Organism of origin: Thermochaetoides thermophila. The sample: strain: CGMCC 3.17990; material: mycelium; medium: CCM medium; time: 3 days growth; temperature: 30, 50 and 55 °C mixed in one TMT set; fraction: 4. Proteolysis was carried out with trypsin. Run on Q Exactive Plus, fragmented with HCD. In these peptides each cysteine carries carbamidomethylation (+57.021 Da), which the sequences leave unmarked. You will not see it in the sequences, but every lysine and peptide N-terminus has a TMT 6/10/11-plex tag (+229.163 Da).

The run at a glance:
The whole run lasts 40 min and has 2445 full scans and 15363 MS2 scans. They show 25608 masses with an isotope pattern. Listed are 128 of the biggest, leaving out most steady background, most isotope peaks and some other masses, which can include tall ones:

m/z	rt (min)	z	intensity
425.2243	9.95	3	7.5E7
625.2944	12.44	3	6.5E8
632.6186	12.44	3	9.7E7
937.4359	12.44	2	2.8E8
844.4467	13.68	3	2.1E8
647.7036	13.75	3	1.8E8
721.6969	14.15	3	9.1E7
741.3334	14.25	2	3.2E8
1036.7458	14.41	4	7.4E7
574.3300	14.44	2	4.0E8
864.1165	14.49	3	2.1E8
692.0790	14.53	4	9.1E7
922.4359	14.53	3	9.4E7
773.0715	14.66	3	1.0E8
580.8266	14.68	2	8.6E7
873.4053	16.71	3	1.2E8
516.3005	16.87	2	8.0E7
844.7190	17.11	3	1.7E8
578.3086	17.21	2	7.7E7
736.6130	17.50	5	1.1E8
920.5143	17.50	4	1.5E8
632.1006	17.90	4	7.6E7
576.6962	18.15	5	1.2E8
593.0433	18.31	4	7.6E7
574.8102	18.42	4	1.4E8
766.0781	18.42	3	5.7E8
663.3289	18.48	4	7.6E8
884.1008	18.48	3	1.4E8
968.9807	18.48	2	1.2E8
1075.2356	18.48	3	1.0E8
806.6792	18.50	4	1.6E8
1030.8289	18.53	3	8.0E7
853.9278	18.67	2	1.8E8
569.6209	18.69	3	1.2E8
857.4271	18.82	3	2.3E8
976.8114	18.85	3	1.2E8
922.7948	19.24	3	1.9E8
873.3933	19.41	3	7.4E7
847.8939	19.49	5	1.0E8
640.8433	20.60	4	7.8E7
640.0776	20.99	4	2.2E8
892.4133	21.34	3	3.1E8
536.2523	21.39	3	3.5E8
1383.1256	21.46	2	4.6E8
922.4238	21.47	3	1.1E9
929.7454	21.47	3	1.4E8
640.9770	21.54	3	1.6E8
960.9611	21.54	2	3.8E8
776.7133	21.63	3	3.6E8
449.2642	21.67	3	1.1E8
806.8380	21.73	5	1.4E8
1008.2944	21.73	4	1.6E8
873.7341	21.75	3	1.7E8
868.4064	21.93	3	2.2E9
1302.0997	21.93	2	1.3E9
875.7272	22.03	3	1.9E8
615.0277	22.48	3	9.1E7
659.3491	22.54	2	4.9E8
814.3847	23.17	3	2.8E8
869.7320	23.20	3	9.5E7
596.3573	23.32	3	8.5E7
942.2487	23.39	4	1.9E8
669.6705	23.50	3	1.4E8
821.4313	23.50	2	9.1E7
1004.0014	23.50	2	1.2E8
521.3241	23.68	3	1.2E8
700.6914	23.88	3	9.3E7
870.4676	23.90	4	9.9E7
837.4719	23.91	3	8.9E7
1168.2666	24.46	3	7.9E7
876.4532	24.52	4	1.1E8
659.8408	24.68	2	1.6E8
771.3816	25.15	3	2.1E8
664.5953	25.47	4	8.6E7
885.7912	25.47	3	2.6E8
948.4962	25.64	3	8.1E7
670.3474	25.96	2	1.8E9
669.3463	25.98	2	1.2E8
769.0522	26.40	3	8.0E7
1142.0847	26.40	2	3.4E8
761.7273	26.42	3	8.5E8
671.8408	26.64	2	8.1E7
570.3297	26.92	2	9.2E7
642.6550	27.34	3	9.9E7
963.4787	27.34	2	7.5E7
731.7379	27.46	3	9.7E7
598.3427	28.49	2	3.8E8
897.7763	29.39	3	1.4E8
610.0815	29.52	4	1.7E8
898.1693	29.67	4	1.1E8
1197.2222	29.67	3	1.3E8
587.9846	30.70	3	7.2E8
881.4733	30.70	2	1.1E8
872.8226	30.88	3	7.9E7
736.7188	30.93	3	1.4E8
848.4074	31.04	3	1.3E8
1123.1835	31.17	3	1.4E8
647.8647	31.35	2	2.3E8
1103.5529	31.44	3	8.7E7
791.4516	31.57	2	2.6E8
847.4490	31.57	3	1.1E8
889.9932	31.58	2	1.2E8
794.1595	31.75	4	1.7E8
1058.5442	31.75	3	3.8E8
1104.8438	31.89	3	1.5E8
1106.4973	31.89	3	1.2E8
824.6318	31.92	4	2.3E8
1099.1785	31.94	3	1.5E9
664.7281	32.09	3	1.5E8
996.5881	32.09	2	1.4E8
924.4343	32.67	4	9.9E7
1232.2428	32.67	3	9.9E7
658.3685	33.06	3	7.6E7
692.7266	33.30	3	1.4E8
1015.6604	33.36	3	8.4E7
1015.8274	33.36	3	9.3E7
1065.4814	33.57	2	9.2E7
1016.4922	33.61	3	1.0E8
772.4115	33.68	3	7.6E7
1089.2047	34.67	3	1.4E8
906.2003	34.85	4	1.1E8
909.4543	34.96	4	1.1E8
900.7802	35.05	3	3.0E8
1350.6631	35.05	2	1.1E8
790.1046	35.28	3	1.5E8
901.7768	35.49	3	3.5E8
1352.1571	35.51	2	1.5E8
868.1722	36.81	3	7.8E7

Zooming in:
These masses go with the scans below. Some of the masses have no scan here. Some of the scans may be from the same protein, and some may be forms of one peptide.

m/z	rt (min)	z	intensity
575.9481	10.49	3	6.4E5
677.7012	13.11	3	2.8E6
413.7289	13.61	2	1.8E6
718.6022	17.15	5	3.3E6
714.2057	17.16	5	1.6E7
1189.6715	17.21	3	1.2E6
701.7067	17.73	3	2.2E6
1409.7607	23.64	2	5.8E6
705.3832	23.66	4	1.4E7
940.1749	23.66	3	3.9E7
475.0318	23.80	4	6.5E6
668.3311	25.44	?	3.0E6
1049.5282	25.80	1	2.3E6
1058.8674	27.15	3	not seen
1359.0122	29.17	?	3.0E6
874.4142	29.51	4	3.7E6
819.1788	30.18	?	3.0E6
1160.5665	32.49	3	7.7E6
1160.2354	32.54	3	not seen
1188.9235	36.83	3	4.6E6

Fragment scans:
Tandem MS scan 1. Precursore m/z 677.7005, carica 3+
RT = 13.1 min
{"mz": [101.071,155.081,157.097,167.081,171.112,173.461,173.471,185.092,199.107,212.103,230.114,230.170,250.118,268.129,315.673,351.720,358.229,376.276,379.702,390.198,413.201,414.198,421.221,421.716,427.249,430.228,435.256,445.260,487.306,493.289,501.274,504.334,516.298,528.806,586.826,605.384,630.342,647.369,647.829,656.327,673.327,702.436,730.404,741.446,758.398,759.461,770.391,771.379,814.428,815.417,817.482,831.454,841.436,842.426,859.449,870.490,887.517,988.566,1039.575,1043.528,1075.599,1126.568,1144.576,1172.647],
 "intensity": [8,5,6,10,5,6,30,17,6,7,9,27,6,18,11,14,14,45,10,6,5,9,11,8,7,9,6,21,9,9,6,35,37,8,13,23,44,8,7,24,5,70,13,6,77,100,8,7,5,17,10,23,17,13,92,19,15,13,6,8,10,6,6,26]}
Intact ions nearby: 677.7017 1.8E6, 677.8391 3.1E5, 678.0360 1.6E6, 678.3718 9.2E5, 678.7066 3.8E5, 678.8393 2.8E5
Best match: QSANQTPSTQGPTQK 99%
Protein: Uncharacterized protein (CTHT_0001800, G0RZ59, Chaetomium thermophilum)
Interpreted peaks: 101.071 is imm(Q) | 155.081 is int GP | 157.097 is int PS-CO | 167.081 is int PS-H2O | 171.112 is int TP-CO | 185.092 is int PS | 199.107 is int TP | 212.103 is int QT-H2O | 230.114 is int QT | 230.170 is cleaved tag | 351.720 is y4^2+ | 358.229 is b1 | 376.276 is y1 | 414.198 is int QTPS | 427.249 is b2-H2O | 435.256 is y6-H2O^2+ | 445.260 is b2 | 487.306 is y2-NH3 | 504.334 is y2 | 516.298 is b3 | 586.826 is y9^2+ | 605.384 is y3 | 630.342 is b4 | 702.436 is y4 | 730.404 is a5 | 741.446 is y5-H2O | 758.398 is b5 | 759.461 is y5 | 831.454 is a6 | 841.436 is b6-H2O | 842.426 is b6-NH3 | 859.449 is b6 | 870.490 is y6-NH3 | 887.517 is y6 | 988.566 is y7 | 1043.528 is b8 | 1075.599 is y8 | 1126.568 is b9-H2O | 1144.576 is b9 | 1172.647 is y9

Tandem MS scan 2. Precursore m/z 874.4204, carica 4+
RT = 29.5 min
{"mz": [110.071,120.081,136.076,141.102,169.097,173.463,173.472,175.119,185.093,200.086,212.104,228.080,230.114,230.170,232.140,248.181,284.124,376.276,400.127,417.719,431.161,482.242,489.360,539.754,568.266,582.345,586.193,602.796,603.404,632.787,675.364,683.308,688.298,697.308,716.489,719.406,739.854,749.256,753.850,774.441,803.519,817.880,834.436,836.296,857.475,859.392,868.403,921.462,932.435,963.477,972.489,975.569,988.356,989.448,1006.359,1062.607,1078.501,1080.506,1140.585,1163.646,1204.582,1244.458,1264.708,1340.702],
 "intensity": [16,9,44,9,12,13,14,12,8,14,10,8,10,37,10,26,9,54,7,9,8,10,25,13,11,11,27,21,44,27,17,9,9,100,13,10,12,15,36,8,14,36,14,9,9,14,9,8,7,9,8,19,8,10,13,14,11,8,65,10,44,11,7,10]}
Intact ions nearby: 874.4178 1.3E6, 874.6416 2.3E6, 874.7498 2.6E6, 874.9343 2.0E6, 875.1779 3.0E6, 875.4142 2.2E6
Best match: GPPTHDEN(deam)GEEIQTQNISIPADM(ox)VGCIIGR 99%
Protein: K Homology domain-containing protein (CTHT_0025510, G0S5Z9, Chaetomium thermophilum)
Interpreted peaks: 110.071 is imm(H) | 141.102 is int PA-CO | 169.097 is int PA | 175.119 is y1 | 212.104 is int QT-H2O | 230.114 is int QT | 230.170 is cleaved tag | 232.140 is y2 | 284.124 is int PAD | 417.719 is b6^2+ | 431.161 is int PADM(ox) | 482.242 is b7^2+ | 539.754 is b8^2+ | 568.266 is b9^2+ | 582.345 is b4 | 602.796 is y11^2+ | 632.787 is b10^2+ | 675.364 is y6 | 688.298 is b11-H2O^2+ | 697.308 is b11^2+ | 719.406 is b5 | 753.850 is b12^2+ | 817.880 is b13^2+ | 834.436 is b6 | 859.392 is b14-H2O^2+ | 868.403 is b14^2+ | 921.462 is y8 | 932.435 is b15^2+ | 963.477 is b7 | 972.489 is y9-CH4SO | 989.448 is b16^2+ | 1078.501 is b8 | 1080.506 is b18-H2O^2+ | 1140.585 is y11-CH4SO | 1204.582 is y11 | 1340.702 is y13-CH4SO

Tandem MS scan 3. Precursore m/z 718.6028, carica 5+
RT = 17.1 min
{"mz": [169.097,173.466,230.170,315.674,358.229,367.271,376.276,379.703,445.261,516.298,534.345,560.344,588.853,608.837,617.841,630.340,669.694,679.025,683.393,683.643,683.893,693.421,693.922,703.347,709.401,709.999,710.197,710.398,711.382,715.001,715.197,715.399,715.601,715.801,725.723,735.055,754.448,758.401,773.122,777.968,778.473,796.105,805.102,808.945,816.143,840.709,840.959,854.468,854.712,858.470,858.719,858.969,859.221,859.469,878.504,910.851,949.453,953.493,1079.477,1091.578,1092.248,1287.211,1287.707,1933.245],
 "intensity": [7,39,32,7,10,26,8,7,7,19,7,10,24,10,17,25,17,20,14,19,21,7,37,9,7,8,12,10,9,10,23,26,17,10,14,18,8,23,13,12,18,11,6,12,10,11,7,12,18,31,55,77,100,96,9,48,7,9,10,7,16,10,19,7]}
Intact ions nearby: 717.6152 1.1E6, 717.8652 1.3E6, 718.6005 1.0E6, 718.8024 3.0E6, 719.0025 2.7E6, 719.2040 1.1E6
Best match: no peptide assigned

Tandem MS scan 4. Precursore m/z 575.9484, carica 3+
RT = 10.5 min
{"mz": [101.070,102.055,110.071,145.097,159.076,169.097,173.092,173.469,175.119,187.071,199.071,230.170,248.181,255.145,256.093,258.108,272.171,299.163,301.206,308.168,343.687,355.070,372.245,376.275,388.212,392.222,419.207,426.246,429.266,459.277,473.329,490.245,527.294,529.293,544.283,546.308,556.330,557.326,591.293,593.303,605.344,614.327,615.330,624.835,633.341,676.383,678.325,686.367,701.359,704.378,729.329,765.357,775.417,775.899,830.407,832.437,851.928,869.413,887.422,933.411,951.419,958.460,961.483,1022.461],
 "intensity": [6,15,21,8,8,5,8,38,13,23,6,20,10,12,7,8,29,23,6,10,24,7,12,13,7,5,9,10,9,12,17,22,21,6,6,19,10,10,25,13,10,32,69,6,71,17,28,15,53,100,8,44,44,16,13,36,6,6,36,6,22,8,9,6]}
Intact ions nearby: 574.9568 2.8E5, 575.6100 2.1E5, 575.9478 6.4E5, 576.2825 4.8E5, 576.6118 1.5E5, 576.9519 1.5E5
Best match: AASSSAAGESSTAM(ox)PR 99%
Protein: RING-type E3 ubiquitin transferase (CTHT_0057820, G0SCN1, Chaetomium thermophilum)
Interpreted peaks: 102.055 is imm(E) | 145.097 is int TA-CO | 159.076 is int AS | 173.092 is int TA | 175.119 is y1 | 187.071 is int GE | 230.170 is cleaved tag | 255.145 is y2-NH3 | 258.108 is int AGE | 272.171 is y2 | 301.206 is b1 | 372.245 is b2 | 419.207 is y3 | 426.246 is y4-CH4SO | 459.277 is b3 | 490.245 is y4 | 527.294 is y5-CH4SO | 546.308 is b4 | 591.293 is y5 | 605.344 is a5 | 614.327 is y6-CH4SO | 615.330 is b5-H2O | 633.341 is b5 | 676.383 is a6 | 678.325 is y6 | 686.367 is b6-H2O | 701.359 is y7-CH4SO | 704.378 is b6 | 765.357 is y7 | 775.417 is b7 | 832.437 is b8 | 887.422 is y9-CH4SO | 933.411 is y9-H2O | 951.419 is y9 | 958.460 is y10-CH4SO | 961.483 is b9 | 1022.461 is y10

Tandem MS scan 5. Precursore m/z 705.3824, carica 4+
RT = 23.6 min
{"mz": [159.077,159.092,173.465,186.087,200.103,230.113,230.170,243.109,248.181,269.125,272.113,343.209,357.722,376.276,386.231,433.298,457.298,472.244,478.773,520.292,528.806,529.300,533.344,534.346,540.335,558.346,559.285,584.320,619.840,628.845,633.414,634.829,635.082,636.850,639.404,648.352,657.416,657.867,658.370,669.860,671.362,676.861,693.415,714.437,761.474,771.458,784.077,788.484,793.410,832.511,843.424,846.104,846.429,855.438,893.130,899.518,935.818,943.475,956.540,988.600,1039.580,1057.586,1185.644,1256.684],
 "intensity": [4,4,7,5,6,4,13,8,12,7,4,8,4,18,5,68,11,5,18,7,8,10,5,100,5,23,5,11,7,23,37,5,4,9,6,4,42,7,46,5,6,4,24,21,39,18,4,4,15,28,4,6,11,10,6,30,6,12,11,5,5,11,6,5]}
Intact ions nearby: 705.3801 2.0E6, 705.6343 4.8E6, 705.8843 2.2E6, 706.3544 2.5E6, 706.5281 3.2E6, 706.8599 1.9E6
Best match: NITVGGQGTQAGGAGTSGSGVAGAVTGK 99%
Protein: Transcription initiation factor TFIID subunit-like protein (CTHT_0068280, G0SH10, Chaetomium thermophilum)
Interpreted peaks: 159.077 is int GT | 186.087 is int GQ | 200.103 is int QA | 230.113 is int TQ | 230.170 is cleaved tag | 243.109 is int GGQ | 376.276 is y1 | 433.298 is y2 | 457.298 is b2 | 534.346 is y3 | 540.335 is b3-H2O | 558.346 is b3 | 633.414 is y4 | 639.404 is b4-H2O | 657.416 is b4 | 714.437 is b5 | 761.474 is y6 | 771.458 is b6 | 832.511 is y7 | 899.518 is b7 | 956.540 is b8 | 988.600 is y9 | 1039.580 is b9-H2O | 1057.586 is b9 | 1185.644 is b10 | 1256.684 is b11

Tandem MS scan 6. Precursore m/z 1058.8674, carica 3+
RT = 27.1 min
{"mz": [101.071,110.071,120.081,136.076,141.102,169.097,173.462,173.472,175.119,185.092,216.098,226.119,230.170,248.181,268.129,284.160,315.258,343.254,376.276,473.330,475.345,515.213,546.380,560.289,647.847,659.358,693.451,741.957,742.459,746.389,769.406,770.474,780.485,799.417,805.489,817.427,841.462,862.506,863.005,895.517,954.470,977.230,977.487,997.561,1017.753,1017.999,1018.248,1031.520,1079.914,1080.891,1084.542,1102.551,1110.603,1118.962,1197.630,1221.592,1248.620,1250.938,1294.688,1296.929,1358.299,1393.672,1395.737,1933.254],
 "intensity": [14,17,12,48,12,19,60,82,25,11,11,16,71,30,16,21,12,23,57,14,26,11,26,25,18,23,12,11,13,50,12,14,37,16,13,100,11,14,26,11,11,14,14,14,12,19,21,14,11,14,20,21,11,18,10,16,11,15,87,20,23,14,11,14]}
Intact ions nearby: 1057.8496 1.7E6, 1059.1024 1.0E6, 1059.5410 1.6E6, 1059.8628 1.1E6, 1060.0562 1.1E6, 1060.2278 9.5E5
Best match: NSEVSAPSTYQSEGLTPSSQDSFAVK 99%
Protein: Putative phosphoinositide binding protein (CTHT_0051170, G0SDB4, Chaetomium thermophilum)
Interpreted peaks: 101.071 is imm(Q) | 120.081 is imm(F) | 136.076 is imm(Y) | 141.102 is int AP-CO | 169.097 is int AP | 185.092 is int PS | 216.098 is int QS | 230.170 is cleaved tag | 376.276 is y1 | 475.345 is y2 | 515.213 is int PSSQD | 546.380 is y3 | 560.289 is b3 | 647.847 is y10^2+ | 659.358 is b4 | 693.451 is y4 | 746.389 is b5 | 780.485 is y5 | 799.417 is b6-H2O | 817.427 is b6 | 895.517 is y6 | 1084.542 is b9-H2O | 1102.551 is b9 | 1110.603 is y8 | 1197.630 is y9 | 1294.688 is y10 | 1393.672 is b11 | 1395.737 is y11

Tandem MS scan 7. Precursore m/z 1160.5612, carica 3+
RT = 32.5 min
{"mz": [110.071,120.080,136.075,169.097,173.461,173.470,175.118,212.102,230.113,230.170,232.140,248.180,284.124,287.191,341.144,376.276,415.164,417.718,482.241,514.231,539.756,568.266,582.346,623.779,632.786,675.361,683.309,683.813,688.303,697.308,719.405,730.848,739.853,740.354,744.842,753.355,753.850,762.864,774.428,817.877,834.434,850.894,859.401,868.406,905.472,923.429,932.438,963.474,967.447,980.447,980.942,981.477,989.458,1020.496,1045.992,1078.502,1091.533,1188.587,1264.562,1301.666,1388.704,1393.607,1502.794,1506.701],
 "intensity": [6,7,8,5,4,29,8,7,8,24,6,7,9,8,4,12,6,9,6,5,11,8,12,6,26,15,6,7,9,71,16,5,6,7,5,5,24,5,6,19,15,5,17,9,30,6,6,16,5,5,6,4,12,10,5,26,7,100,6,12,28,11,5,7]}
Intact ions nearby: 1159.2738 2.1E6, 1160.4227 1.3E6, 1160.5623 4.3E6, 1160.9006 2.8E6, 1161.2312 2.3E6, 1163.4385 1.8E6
Best match: GPPTHDEN(deam)GEEIQTQNISIPADMVGCIIGR at M+1 90%
Protein: K Homology domain-containing protein (CTHT_0025510, G0S5Z9, Chaetomium thermophilum)
Interpreted peaks: 110.071 is imm(H) | 169.097 is int PA | 175.118 is y1 | 212.102 is int QT-H2O | 230.113 is int QT | 230.170 is cleaved tag | 232.140 is y2 | 284.124 is int PAD | 287.191 is b1 | 415.164 is int PADM | 417.718 is b6^2+ | 482.241 is b7^2+ | 514.231 is int PADMV | 539.756 is b8^2+ | 568.266 is b9^2+ | 582.346 is b4 | 623.779 is b10-H2O^2+ | 632.786 is b10^2+ | 675.361 is y6 | 688.303 is b11-H2O^2+ | 697.308 is b11^2+ | 719.405 is b5 | 744.842 is b12-H2O^2+ | 753.850 is b12^2+ | 774.428 is y7 | 817.877 is b13^2+ | 834.434 is b6 | 859.401 is b14-H2O^2+ | 868.406 is b14^2+ | 905.472 is y8 | 923.429 is b15-H2O^2+ | 932.438 is b15^2+ | 963.474 is b7 | 980.447 is b16-H2O^2+ | 980.942 is b16-NH3^2+ | 989.458 is b16^2+ | 1020.496 is y9 | 1045.992 is b17^2+ | 1078.502 is b8 | 1091.533 is y10 | 1188.587 is y11 | 1264.562 is b10 | 1301.666 is y12 | 1388.704 is y13 | 1393.607 is b11 | 1506.701 is b12

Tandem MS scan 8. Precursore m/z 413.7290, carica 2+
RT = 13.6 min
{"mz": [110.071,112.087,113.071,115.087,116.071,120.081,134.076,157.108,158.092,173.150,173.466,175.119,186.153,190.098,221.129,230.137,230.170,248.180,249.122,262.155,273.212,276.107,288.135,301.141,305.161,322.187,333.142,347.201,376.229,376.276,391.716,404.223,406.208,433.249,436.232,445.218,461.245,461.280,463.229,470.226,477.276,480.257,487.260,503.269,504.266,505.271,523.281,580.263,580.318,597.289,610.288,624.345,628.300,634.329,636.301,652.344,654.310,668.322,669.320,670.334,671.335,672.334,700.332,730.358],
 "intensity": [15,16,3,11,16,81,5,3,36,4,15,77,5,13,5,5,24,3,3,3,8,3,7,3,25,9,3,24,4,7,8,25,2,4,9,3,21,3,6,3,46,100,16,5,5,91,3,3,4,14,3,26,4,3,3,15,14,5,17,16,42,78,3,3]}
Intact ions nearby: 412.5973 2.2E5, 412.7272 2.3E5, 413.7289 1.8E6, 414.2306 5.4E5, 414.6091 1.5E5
Best match: no reliable match

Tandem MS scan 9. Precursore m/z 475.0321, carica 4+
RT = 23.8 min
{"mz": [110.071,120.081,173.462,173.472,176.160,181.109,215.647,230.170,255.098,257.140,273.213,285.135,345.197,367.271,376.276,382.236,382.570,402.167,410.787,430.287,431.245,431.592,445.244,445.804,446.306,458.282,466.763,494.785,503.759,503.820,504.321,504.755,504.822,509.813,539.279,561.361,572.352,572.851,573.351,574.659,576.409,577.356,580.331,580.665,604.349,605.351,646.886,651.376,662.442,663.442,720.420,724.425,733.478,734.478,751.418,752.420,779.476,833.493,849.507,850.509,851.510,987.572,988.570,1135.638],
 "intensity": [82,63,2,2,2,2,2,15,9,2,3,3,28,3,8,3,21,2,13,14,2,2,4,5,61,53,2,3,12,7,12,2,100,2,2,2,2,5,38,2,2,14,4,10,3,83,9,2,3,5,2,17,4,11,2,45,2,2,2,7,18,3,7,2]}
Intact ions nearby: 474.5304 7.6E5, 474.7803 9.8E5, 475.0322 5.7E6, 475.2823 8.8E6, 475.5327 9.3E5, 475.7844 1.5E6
Best match: DIFFHN(deam)ASKK at M+2 90%
Protein: Carboxylic ester hydrolase (CTHT_0020750, G0S3E7, Chaetomium thermophilum)
Interpreted peaks: 110.071 is imm(H) | 120.081 is imm(F) | 230.170 is cleaved tag | 257.140 is int FH-CO | 285.135 is int FH | 345.197 is b1 | 367.271 is y2^2+ | 376.276 is y1 | 410.787 is y3^2+ | 430.287 is a2 | 445.244 is b5^2+ | 446.306 is y4^2+ | 458.282 is b2 | 503.820 is y5^2+ | 504.321 is y5^2+ isotope | 504.822 is y5^2+ 2nd isotope | 572.352 is y6^2+ | 572.851 is y6^2+ isotope | 573.351 is y6^2+ 2nd isotope | 577.356 is a3 | 605.351 is b3 | 724.425 is a4 | 751.418 is b9-H2O^2+ | 752.420 is b4

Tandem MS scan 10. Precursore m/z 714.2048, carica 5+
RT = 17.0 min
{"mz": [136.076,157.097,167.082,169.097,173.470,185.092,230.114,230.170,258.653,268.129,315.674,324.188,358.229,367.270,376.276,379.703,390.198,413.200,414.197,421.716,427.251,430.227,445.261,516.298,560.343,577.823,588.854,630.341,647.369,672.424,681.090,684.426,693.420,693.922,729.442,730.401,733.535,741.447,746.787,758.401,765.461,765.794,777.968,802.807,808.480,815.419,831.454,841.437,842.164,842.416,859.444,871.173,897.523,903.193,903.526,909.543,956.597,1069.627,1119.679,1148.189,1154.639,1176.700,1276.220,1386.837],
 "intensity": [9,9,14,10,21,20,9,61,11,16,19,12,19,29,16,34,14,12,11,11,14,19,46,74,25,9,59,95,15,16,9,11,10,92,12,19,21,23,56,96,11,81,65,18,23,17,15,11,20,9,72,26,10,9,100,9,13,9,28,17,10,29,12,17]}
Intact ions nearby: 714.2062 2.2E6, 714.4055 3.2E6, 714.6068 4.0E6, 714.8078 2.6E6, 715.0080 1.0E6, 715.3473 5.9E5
Relative to scan 1, the neutral mass is about 1535.91 Da heavier. Shared peaks include that scan's b1, b2, b3, b4, b5, b6 and y1.
Best match: QSANQTPSTQGPTQKPAPIGPSSDKK 99%
Protein: Uncharacterized protein (CTHT_0001800, G0RZ59, Chaetomium thermophilum)
Interpreted peaks: 157.097 is int PS-CO | 167.082 is int PS-H2O | 169.097 is int PA | 185.092 is int PS | 230.114 is int QT | 230.170 is cleaved tag | 358.229 is b1 | 367.270 is y2^2+ | 376.276 is y1 | 414.197 is int QTPS | 427.251 is b2-H2O | 445.261 is b2 | 516.298 is b3 | 560.343 is y6^2+ | 588.854 is y7^2+ | 630.341 is b4 | 684.426 is int PTQK | 693.922 is y9^2+ | 729.442 is y10^2+ | 730.401 is a5 | 733.535 is y2 | 746.787 is y15^3+ | 758.401 is b5 | 765.794 is y16^3+ | 777.968 is y11^2+ | 808.480 is y17^3+ | 831.454 is a6 | 841.437 is b6-H2O | 842.164 is y18^3+ | 842.416 is b6-NH3 | 859.444 is b6 | 871.173 is y19^3+ | 903.526 is y20^3+ | 956.597 is y12^2+ | 1119.679 is y6 | 1148.189 is y16^2+ | 1176.700 is y7 | 1386.837 is y9

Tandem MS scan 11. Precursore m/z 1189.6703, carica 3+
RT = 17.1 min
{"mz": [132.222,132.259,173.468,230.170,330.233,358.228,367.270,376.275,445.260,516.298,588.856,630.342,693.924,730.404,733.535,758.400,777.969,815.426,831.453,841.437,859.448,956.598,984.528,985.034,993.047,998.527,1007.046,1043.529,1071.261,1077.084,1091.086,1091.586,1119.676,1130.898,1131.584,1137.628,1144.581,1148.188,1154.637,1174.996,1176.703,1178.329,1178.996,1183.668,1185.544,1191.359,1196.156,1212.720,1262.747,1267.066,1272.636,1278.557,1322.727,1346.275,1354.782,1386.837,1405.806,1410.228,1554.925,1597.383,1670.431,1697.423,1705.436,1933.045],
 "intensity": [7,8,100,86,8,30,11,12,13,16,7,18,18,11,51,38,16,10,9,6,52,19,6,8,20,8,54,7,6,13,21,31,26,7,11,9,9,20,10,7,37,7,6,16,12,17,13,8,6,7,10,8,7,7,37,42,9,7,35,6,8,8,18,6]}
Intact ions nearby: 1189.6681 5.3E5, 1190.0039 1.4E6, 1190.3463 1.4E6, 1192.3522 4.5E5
The same neutral mass as scan 10, in a different charge state and at about the same time. The peaks in common include scan 10's y6, y7, y7^2+, y9, y9^2+, y11^2+, y12^2+ and y16^2+.
Best match: QSANQTPSTQGPTQKPAPIGPSSDKK 99%
Protein: Uncharacterized protein (CTHT_0001800, G0RZ59, Chaetomium thermophilum)
Interpreted peaks: 230.170 is cleaved tag | 330.233 is a1 | 358.228 is b1 | 367.270 is y2^2+ | 376.275 is y1 | 445.260 is b2 | 516.298 is b3 | 588.856 is y7^2+ | 630.342 is b4 | 693.924 is y9^2+ | 730.404 is a5 | 733.535 is y2 | 758.400 is b5 | 777.969 is y11^2+ | 831.453 is a6 | 841.437 is b6-H2O | 859.448 is b6 | 956.598 is y12^2+ | 998.527 is b15-NH3^2+ | 1007.046 is b15^2+ | 1043.529 is b8 | 1091.086 is b17^2+ | 1091.586 is b17^2+ isotope | 1119.676 is y6 | 1144.581 is b9 | 1148.188 is y16^2+ | 1176.703 is y7 | 1183.668 is prec-H2O^3+ | 1196.156 is b19^2+ | 1262.747 is y18^2+ | 1272.636 is b10 | 1346.275 is y20-NH3^2+ | 1354.782 is y20^2+ | 1386.837 is y9 | 1554.925 is y11

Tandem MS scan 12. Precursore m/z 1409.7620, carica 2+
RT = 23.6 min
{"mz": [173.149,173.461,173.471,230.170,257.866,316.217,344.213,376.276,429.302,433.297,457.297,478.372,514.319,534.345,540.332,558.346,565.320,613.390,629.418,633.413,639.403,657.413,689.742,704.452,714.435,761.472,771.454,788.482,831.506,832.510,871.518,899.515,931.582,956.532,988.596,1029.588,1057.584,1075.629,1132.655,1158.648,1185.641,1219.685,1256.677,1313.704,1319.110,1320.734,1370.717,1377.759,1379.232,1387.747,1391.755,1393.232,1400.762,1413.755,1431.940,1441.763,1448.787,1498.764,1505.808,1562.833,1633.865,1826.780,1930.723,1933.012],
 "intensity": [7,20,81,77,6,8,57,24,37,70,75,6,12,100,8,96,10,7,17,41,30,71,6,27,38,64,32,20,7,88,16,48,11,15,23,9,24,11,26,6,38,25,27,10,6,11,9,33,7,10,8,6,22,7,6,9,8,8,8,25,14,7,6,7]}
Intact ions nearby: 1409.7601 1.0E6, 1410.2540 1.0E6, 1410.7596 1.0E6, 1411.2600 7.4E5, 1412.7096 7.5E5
The same neutral mass as scan 5, at another charge and at about the same time. The peaks in common include that scan's b11, y1, y2, y3, y4, y6, y7 and y9.
Best match: NITVGGQGTQAGGAGTSGSGVAGAVTGK 99%
Protein: Transcription initiation factor TFIID subunit-like protein (CTHT_0068280, G0SH10, Chaetomium thermophilum)
Interpreted peaks: 230.170 is cleaved tag | 316.217 is a1 | 344.213 is b1 | 376.276 is y1 | 429.302 is a2 | 433.297 is y2 | 457.297 is b2 | 534.345 is y3 | 540.332 is b3-H2O | 558.346 is b3 | 629.418 is a4 | 633.413 is y4 | 639.403 is b4-H2O | 657.413 is b4 | 704.452 is y5 | 714.435 is b5 | 761.472 is y6 | 771.454 is b6 | 832.510 is y7 | 871.518 is a7 | 899.515 is b7 | 931.582 is y8 | 956.532 is b8 | 988.596 is y9 | 1029.588 is a9 | 1057.584 is b9 | 1075.629 is y10 | 1132.655 is y11 | 1185.641 is b10 | 1219.685 is y12 | 1256.677 is b11 | 1313.704 is b12 | 1320.734 is y13 | 1370.717 is b13 | 1377.759 is y14 | 1400.762 is prec-H2O^2+ | 1413.755 is a14 | 1441.763 is b14 | 1448.787 is y15 | 1498.764 is b15 | 1505.808 is y16 | 1562.833 is y17 | 1633.865 is y18

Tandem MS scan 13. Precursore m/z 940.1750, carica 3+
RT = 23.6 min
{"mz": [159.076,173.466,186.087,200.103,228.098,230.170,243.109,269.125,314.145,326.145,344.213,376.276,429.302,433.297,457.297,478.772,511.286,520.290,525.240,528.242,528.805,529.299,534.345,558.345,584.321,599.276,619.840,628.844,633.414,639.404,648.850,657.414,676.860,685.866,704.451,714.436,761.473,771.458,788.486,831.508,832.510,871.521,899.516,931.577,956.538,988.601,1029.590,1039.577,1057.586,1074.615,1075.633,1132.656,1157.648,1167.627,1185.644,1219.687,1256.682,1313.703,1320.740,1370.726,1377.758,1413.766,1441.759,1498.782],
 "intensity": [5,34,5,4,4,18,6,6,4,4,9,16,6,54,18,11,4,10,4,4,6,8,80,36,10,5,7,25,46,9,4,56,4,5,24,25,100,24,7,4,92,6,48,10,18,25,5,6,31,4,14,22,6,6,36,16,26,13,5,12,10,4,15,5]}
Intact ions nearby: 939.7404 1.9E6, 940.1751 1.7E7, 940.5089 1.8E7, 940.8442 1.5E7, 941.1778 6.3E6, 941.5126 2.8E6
The same neutral mass as scan 5, at another charge and at about the same time. Recurring here: scan 5's b11, y1, y2, y3, y4, y6, y7 and y9.
Best match: NITVGGQGTQAGGAGTSGSGVAGAVTGK 99%
Protein: Transcription initiation factor TFIID subunit-like protein (CTHT_0068280, G0SH10, Chaetomium thermophilum)
Interpreted peaks: 159.076 is int GT | 186.087 is int GQ | 200.103 is int QA | 230.170 is cleaved tag | 243.109 is int GGQ | 314.145 is int QAGG | 344.213 is b1 | 376.276 is y1 | 429.302 is a2 | 433.297 is y2 | 457.297 is b2 | 534.345 is y3 | 558.345 is b3 | 633.414 is y4 | 639.404 is b4-H2O | 657.414 is b4 | 704.451 is y5 | 714.436 is b5 | 761.473 is y6 | 771.458 is b6 | 832.510 is y7 | 871.521 is a7 | 899.516 is b7 | 931.577 is y8 | 956.538 is b8 | 988.601 is y9 | 1029.590 is a9 | 1039.577 is b9-H2O | 1057.586 is b9 | 1075.633 is y10 | 1132.656 is y11 | 1157.648 is a10 | 1167.627 is b10-H2O | 1185.644 is b10 | 1219.687 is y12 | 1256.682 is b11 | 1313.703 is b12 | 1320.740 is y13 | 1370.726 is b13 | 1377.758 is y14 | 1413.766 is a14 | 1441.759 is b14 | 1498.782 is b15

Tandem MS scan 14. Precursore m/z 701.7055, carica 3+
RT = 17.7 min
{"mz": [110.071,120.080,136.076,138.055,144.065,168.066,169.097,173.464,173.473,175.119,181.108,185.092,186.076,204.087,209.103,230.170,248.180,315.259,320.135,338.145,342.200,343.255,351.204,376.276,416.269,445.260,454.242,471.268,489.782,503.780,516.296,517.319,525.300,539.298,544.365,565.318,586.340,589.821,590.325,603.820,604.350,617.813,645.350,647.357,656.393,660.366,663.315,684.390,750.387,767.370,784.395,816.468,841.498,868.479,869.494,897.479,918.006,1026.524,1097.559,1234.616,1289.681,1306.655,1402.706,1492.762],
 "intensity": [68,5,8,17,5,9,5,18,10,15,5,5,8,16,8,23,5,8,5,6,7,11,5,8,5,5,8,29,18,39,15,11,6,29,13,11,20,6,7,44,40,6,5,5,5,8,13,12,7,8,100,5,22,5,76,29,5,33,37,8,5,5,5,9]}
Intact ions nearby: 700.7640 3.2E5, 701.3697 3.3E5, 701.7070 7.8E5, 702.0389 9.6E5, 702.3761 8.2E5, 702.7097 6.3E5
Best match: SVTSPPAHAELPSEPAQR 99%
Protein: Uncharacterized protein (CTHT_0001800, G0RZ59, Chaetomium thermophilum)
Interpreted peaks: 110.071 is imm(H) | 169.097 is int PA | 175.119 is y1 | 181.108 is int AH-CO | 185.092 is int SP | 209.103 is int AH | 230.170 is cleaved tag | 320.135 is int HAE-H2O | 338.145 is int HAE | 416.269 is b2 | 454.242 is y4-NH3 | 471.268 is y4 | 503.780 is b8^2+ | 517.319 is b3 | 539.298 is b9^2+ | 586.340 is b4-H2O | 603.820 is b10^2+ | 604.350 is b4 | 617.813 is y11^2+ | 660.366 is b11^2+ | 750.387 is y14^2+ | 767.370 is y7-NH3 | 784.395 is y7 | 841.498 is a7 | 869.494 is b7 | 897.479 is y8 | 1026.524 is y9 | 1097.559 is y10 | 1234.616 is y11 | 1402.706 is y13

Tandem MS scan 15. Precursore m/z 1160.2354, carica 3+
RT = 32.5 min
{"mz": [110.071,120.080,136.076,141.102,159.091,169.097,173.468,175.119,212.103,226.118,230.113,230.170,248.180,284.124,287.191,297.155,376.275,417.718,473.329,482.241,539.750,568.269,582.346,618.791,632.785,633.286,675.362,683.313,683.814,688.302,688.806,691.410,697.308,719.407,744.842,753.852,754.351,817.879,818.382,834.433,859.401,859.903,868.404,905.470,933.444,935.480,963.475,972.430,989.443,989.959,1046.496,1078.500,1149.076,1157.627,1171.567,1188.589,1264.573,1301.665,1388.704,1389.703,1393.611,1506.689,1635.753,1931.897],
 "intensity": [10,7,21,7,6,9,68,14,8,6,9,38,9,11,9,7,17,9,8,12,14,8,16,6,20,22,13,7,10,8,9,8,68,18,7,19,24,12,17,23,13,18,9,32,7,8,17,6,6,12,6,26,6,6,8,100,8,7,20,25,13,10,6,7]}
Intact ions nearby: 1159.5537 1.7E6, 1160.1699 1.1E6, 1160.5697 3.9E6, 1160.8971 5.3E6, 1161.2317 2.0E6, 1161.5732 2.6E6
Against scan 2, the neutral mass is about 15.97 Da lighter. The peaks in common include scan 2's b10^2+, b11^2+, b12^2+, b13^2+, b14^2+, b16^2+, y1 and y6. Shifted by that mass: scan 2's y11 to 1188.589.
Best match: GPPTHDEN(deam)GEEIQTQNISIPADMVGCIIGR 99%
Protein: K Homology domain-containing protein (CTHT_0025510, G0S5Z9, Chaetomium thermophilum)
Interpreted peaks: 110.071 is imm(H) | 141.102 is int PA-CO | 169.097 is int PA | 175.119 is y1 | 212.103 is int QT-H2O | 230.113 is int QT | 230.170 is cleaved tag | 284.124 is int PAD | 287.191 is b1 | 417.718 is b6^2+ | 482.241 is b7^2+ | 539.750 is b8^2+ | 568.269 is b9^2+ | 582.346 is b4 | 632.785 is b10^2+ | 633.286 is b10^2+ isotope | 675.362 is y6 | 688.302 is b11-H2O^2+ | 688.806 is b11-H2O^2+ isotope | 691.410 is a5 | 697.308 is b11^2+ | 719.407 is b5 | 744.842 is b12-H2O^2+ | 753.852 is b12^2+ | 754.351 is b12^2+ isotope | 817.879 is b13^2+ | 818.382 is b13^2+ isotope | 834.433 is b6 | 859.401 is b14-H2O^2+ | 859.903 is b14-H2O^2+ isotope | 868.404 is b14^2+ | 905.470 is y8 | 935.480 is a7 | 963.475 is b7 | 989.443 is b16^2+ | 1078.500 is b8 | 1171.567 is y11-NH3 | 1188.589 is y11 | 1264.573 is b10 | 1301.665 is y12 | 1388.704 is y13 | 1389.703 is y13 isotope | 1393.611 is b11 | 1506.689 is b12

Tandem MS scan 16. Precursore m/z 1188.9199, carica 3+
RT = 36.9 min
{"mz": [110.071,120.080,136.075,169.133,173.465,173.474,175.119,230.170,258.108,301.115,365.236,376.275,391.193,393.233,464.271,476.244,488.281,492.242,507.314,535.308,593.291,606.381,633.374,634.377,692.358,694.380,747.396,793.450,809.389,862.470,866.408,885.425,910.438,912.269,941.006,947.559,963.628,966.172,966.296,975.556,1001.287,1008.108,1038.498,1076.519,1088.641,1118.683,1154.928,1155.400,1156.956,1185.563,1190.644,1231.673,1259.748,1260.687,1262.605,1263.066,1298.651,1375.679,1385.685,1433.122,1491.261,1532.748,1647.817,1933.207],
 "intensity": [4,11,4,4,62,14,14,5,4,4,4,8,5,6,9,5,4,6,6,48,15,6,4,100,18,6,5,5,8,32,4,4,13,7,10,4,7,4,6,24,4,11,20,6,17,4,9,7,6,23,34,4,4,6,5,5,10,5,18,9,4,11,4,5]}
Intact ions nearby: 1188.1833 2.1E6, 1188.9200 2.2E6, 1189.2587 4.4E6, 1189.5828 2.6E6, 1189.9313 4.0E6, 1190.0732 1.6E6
Best match: FAAVPM(ox)IIGDQEDEGTLFSLFQTN(deam)VTTTDR at M+2 55%; else FAAVPM(ox)IIGDQ(deam)EDEGTLFSLFQTNVTTTDR at M+2 20%; else FAAVPM(ox)IIGDQEDEGTLFSLFQTNVTTTDR at M+3 5%; else FAAVPM(ox)IIGDQEDEGTLFSLFQ(deam)TNVTTTDR at M+2 5%
The 1 Da shift has two readings: isotope or deamidation.
Protein: Carboxylic ester hydrolase (CTHT_0020750, G0S3E7, Chaetomium thermophilum)
Interpreted peaks (top candidate): 120.080 is imm(F) | 175.119 is y1 | 230.170 is cleaved tag | 301.115 is int GDQ | 391.193 is y3 | 492.242 is y4 | 593.291 is y5 | 692.358 is y6 | 862.470 is b6 | 947.559 is a7 | 975.556 is b7 | 1088.641 is b8 | 1260.687 is b10

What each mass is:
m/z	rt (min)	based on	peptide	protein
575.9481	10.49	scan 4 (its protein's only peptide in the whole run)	AASSSAAGESSTAM(ox)PR	RING-type E3 ubiquitin transferase (G0SCN1) (rests on one peptide)
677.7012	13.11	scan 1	QSANQTPSTQGPTQK	Uncharacterized protein (G0RZ59)
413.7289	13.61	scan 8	unlabelled	-
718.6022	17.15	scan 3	unlabelled	-
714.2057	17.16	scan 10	QSANQTPSTQGPTQKPAPIGPSSDKK	Uncharacterized protein (G0RZ59)
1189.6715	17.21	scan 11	QSANQTPSTQGPTQKPAPIGPSSDKK	Uncharacterized protein (G0RZ59)
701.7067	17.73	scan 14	SVTSPPAHAELPSEPAQR	Uncharacterized protein (G0RZ59)
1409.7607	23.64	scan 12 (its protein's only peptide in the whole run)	NITVGGQGTQAGGAGTSGSGVAGAVTGK	Transcription initiation factor TFIID subunit-like protein (G0SH10) (rests on one peptide)
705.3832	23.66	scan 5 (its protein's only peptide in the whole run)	NITVGGQGTQAGGAGTSGSGVAGAVTGK	Transcription initiation factor TFIID subunit-like protein (G0SH10) (rests on one peptide)
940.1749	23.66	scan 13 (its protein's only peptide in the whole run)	NITVGGQGTQAGGAGTSGSGVAGAVTGK	Transcription initiation factor TFIID subunit-like protein (G0SH10) (rests on one peptide)
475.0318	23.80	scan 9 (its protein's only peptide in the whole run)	DIFFHN(deam)ASKK at M+2	Carboxylic ester hydrolase (G0S3E7) (rests on one peptide)
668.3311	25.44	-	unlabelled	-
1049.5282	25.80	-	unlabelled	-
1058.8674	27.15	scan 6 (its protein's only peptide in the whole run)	NSEVSAPSTYQSEGLTPSSQDSFAVK	Putative phosphoinositide binding protein (G0SDB4) (rests on one peptide)
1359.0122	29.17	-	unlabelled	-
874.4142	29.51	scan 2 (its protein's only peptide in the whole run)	GPPTHDEN(deam)GEEIQTQNISIPADM(ox)VGCIIGR	K Homology domain-containing protein (G0S5Z9) (rests on one peptide)
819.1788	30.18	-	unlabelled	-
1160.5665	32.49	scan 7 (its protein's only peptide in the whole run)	GPPTHDEN(deam)GEEIQTQNISIPADMVGCIIGR at M+1	K Homology domain-containing protein (G0S5Z9) (rests on one peptide)
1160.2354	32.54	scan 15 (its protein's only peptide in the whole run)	GPPTHDEN(deam)GEEIQTQNISIPADMVGCIIGR	K Homology domain-containing protein (G0S5Z9) (rests on one peptide)
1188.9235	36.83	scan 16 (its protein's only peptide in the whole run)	FAAVPM(ox)IIGDQEDEGTLFSLFQTN(deam)VTTTDR at M+2 (uncertain)	Carboxylic ester hydrolase (G0S3E7) (rests on one peptide)

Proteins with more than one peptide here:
- Scans 1, 10, 11 and 14: 3 peptides of Uncharacterized protein (CTHT_0001800, G0RZ59, Chaetomium thermophilum). These scans cover residues 229-272 of its 588 residues.
- Scans 9 and 16: 2 peptides of Carboxylic ester hydrolase (CTHT_0020750, G0S3E7, Chaetomium thermophilum). These scans cover residues 358-387 and 394-403 of its 576 residues.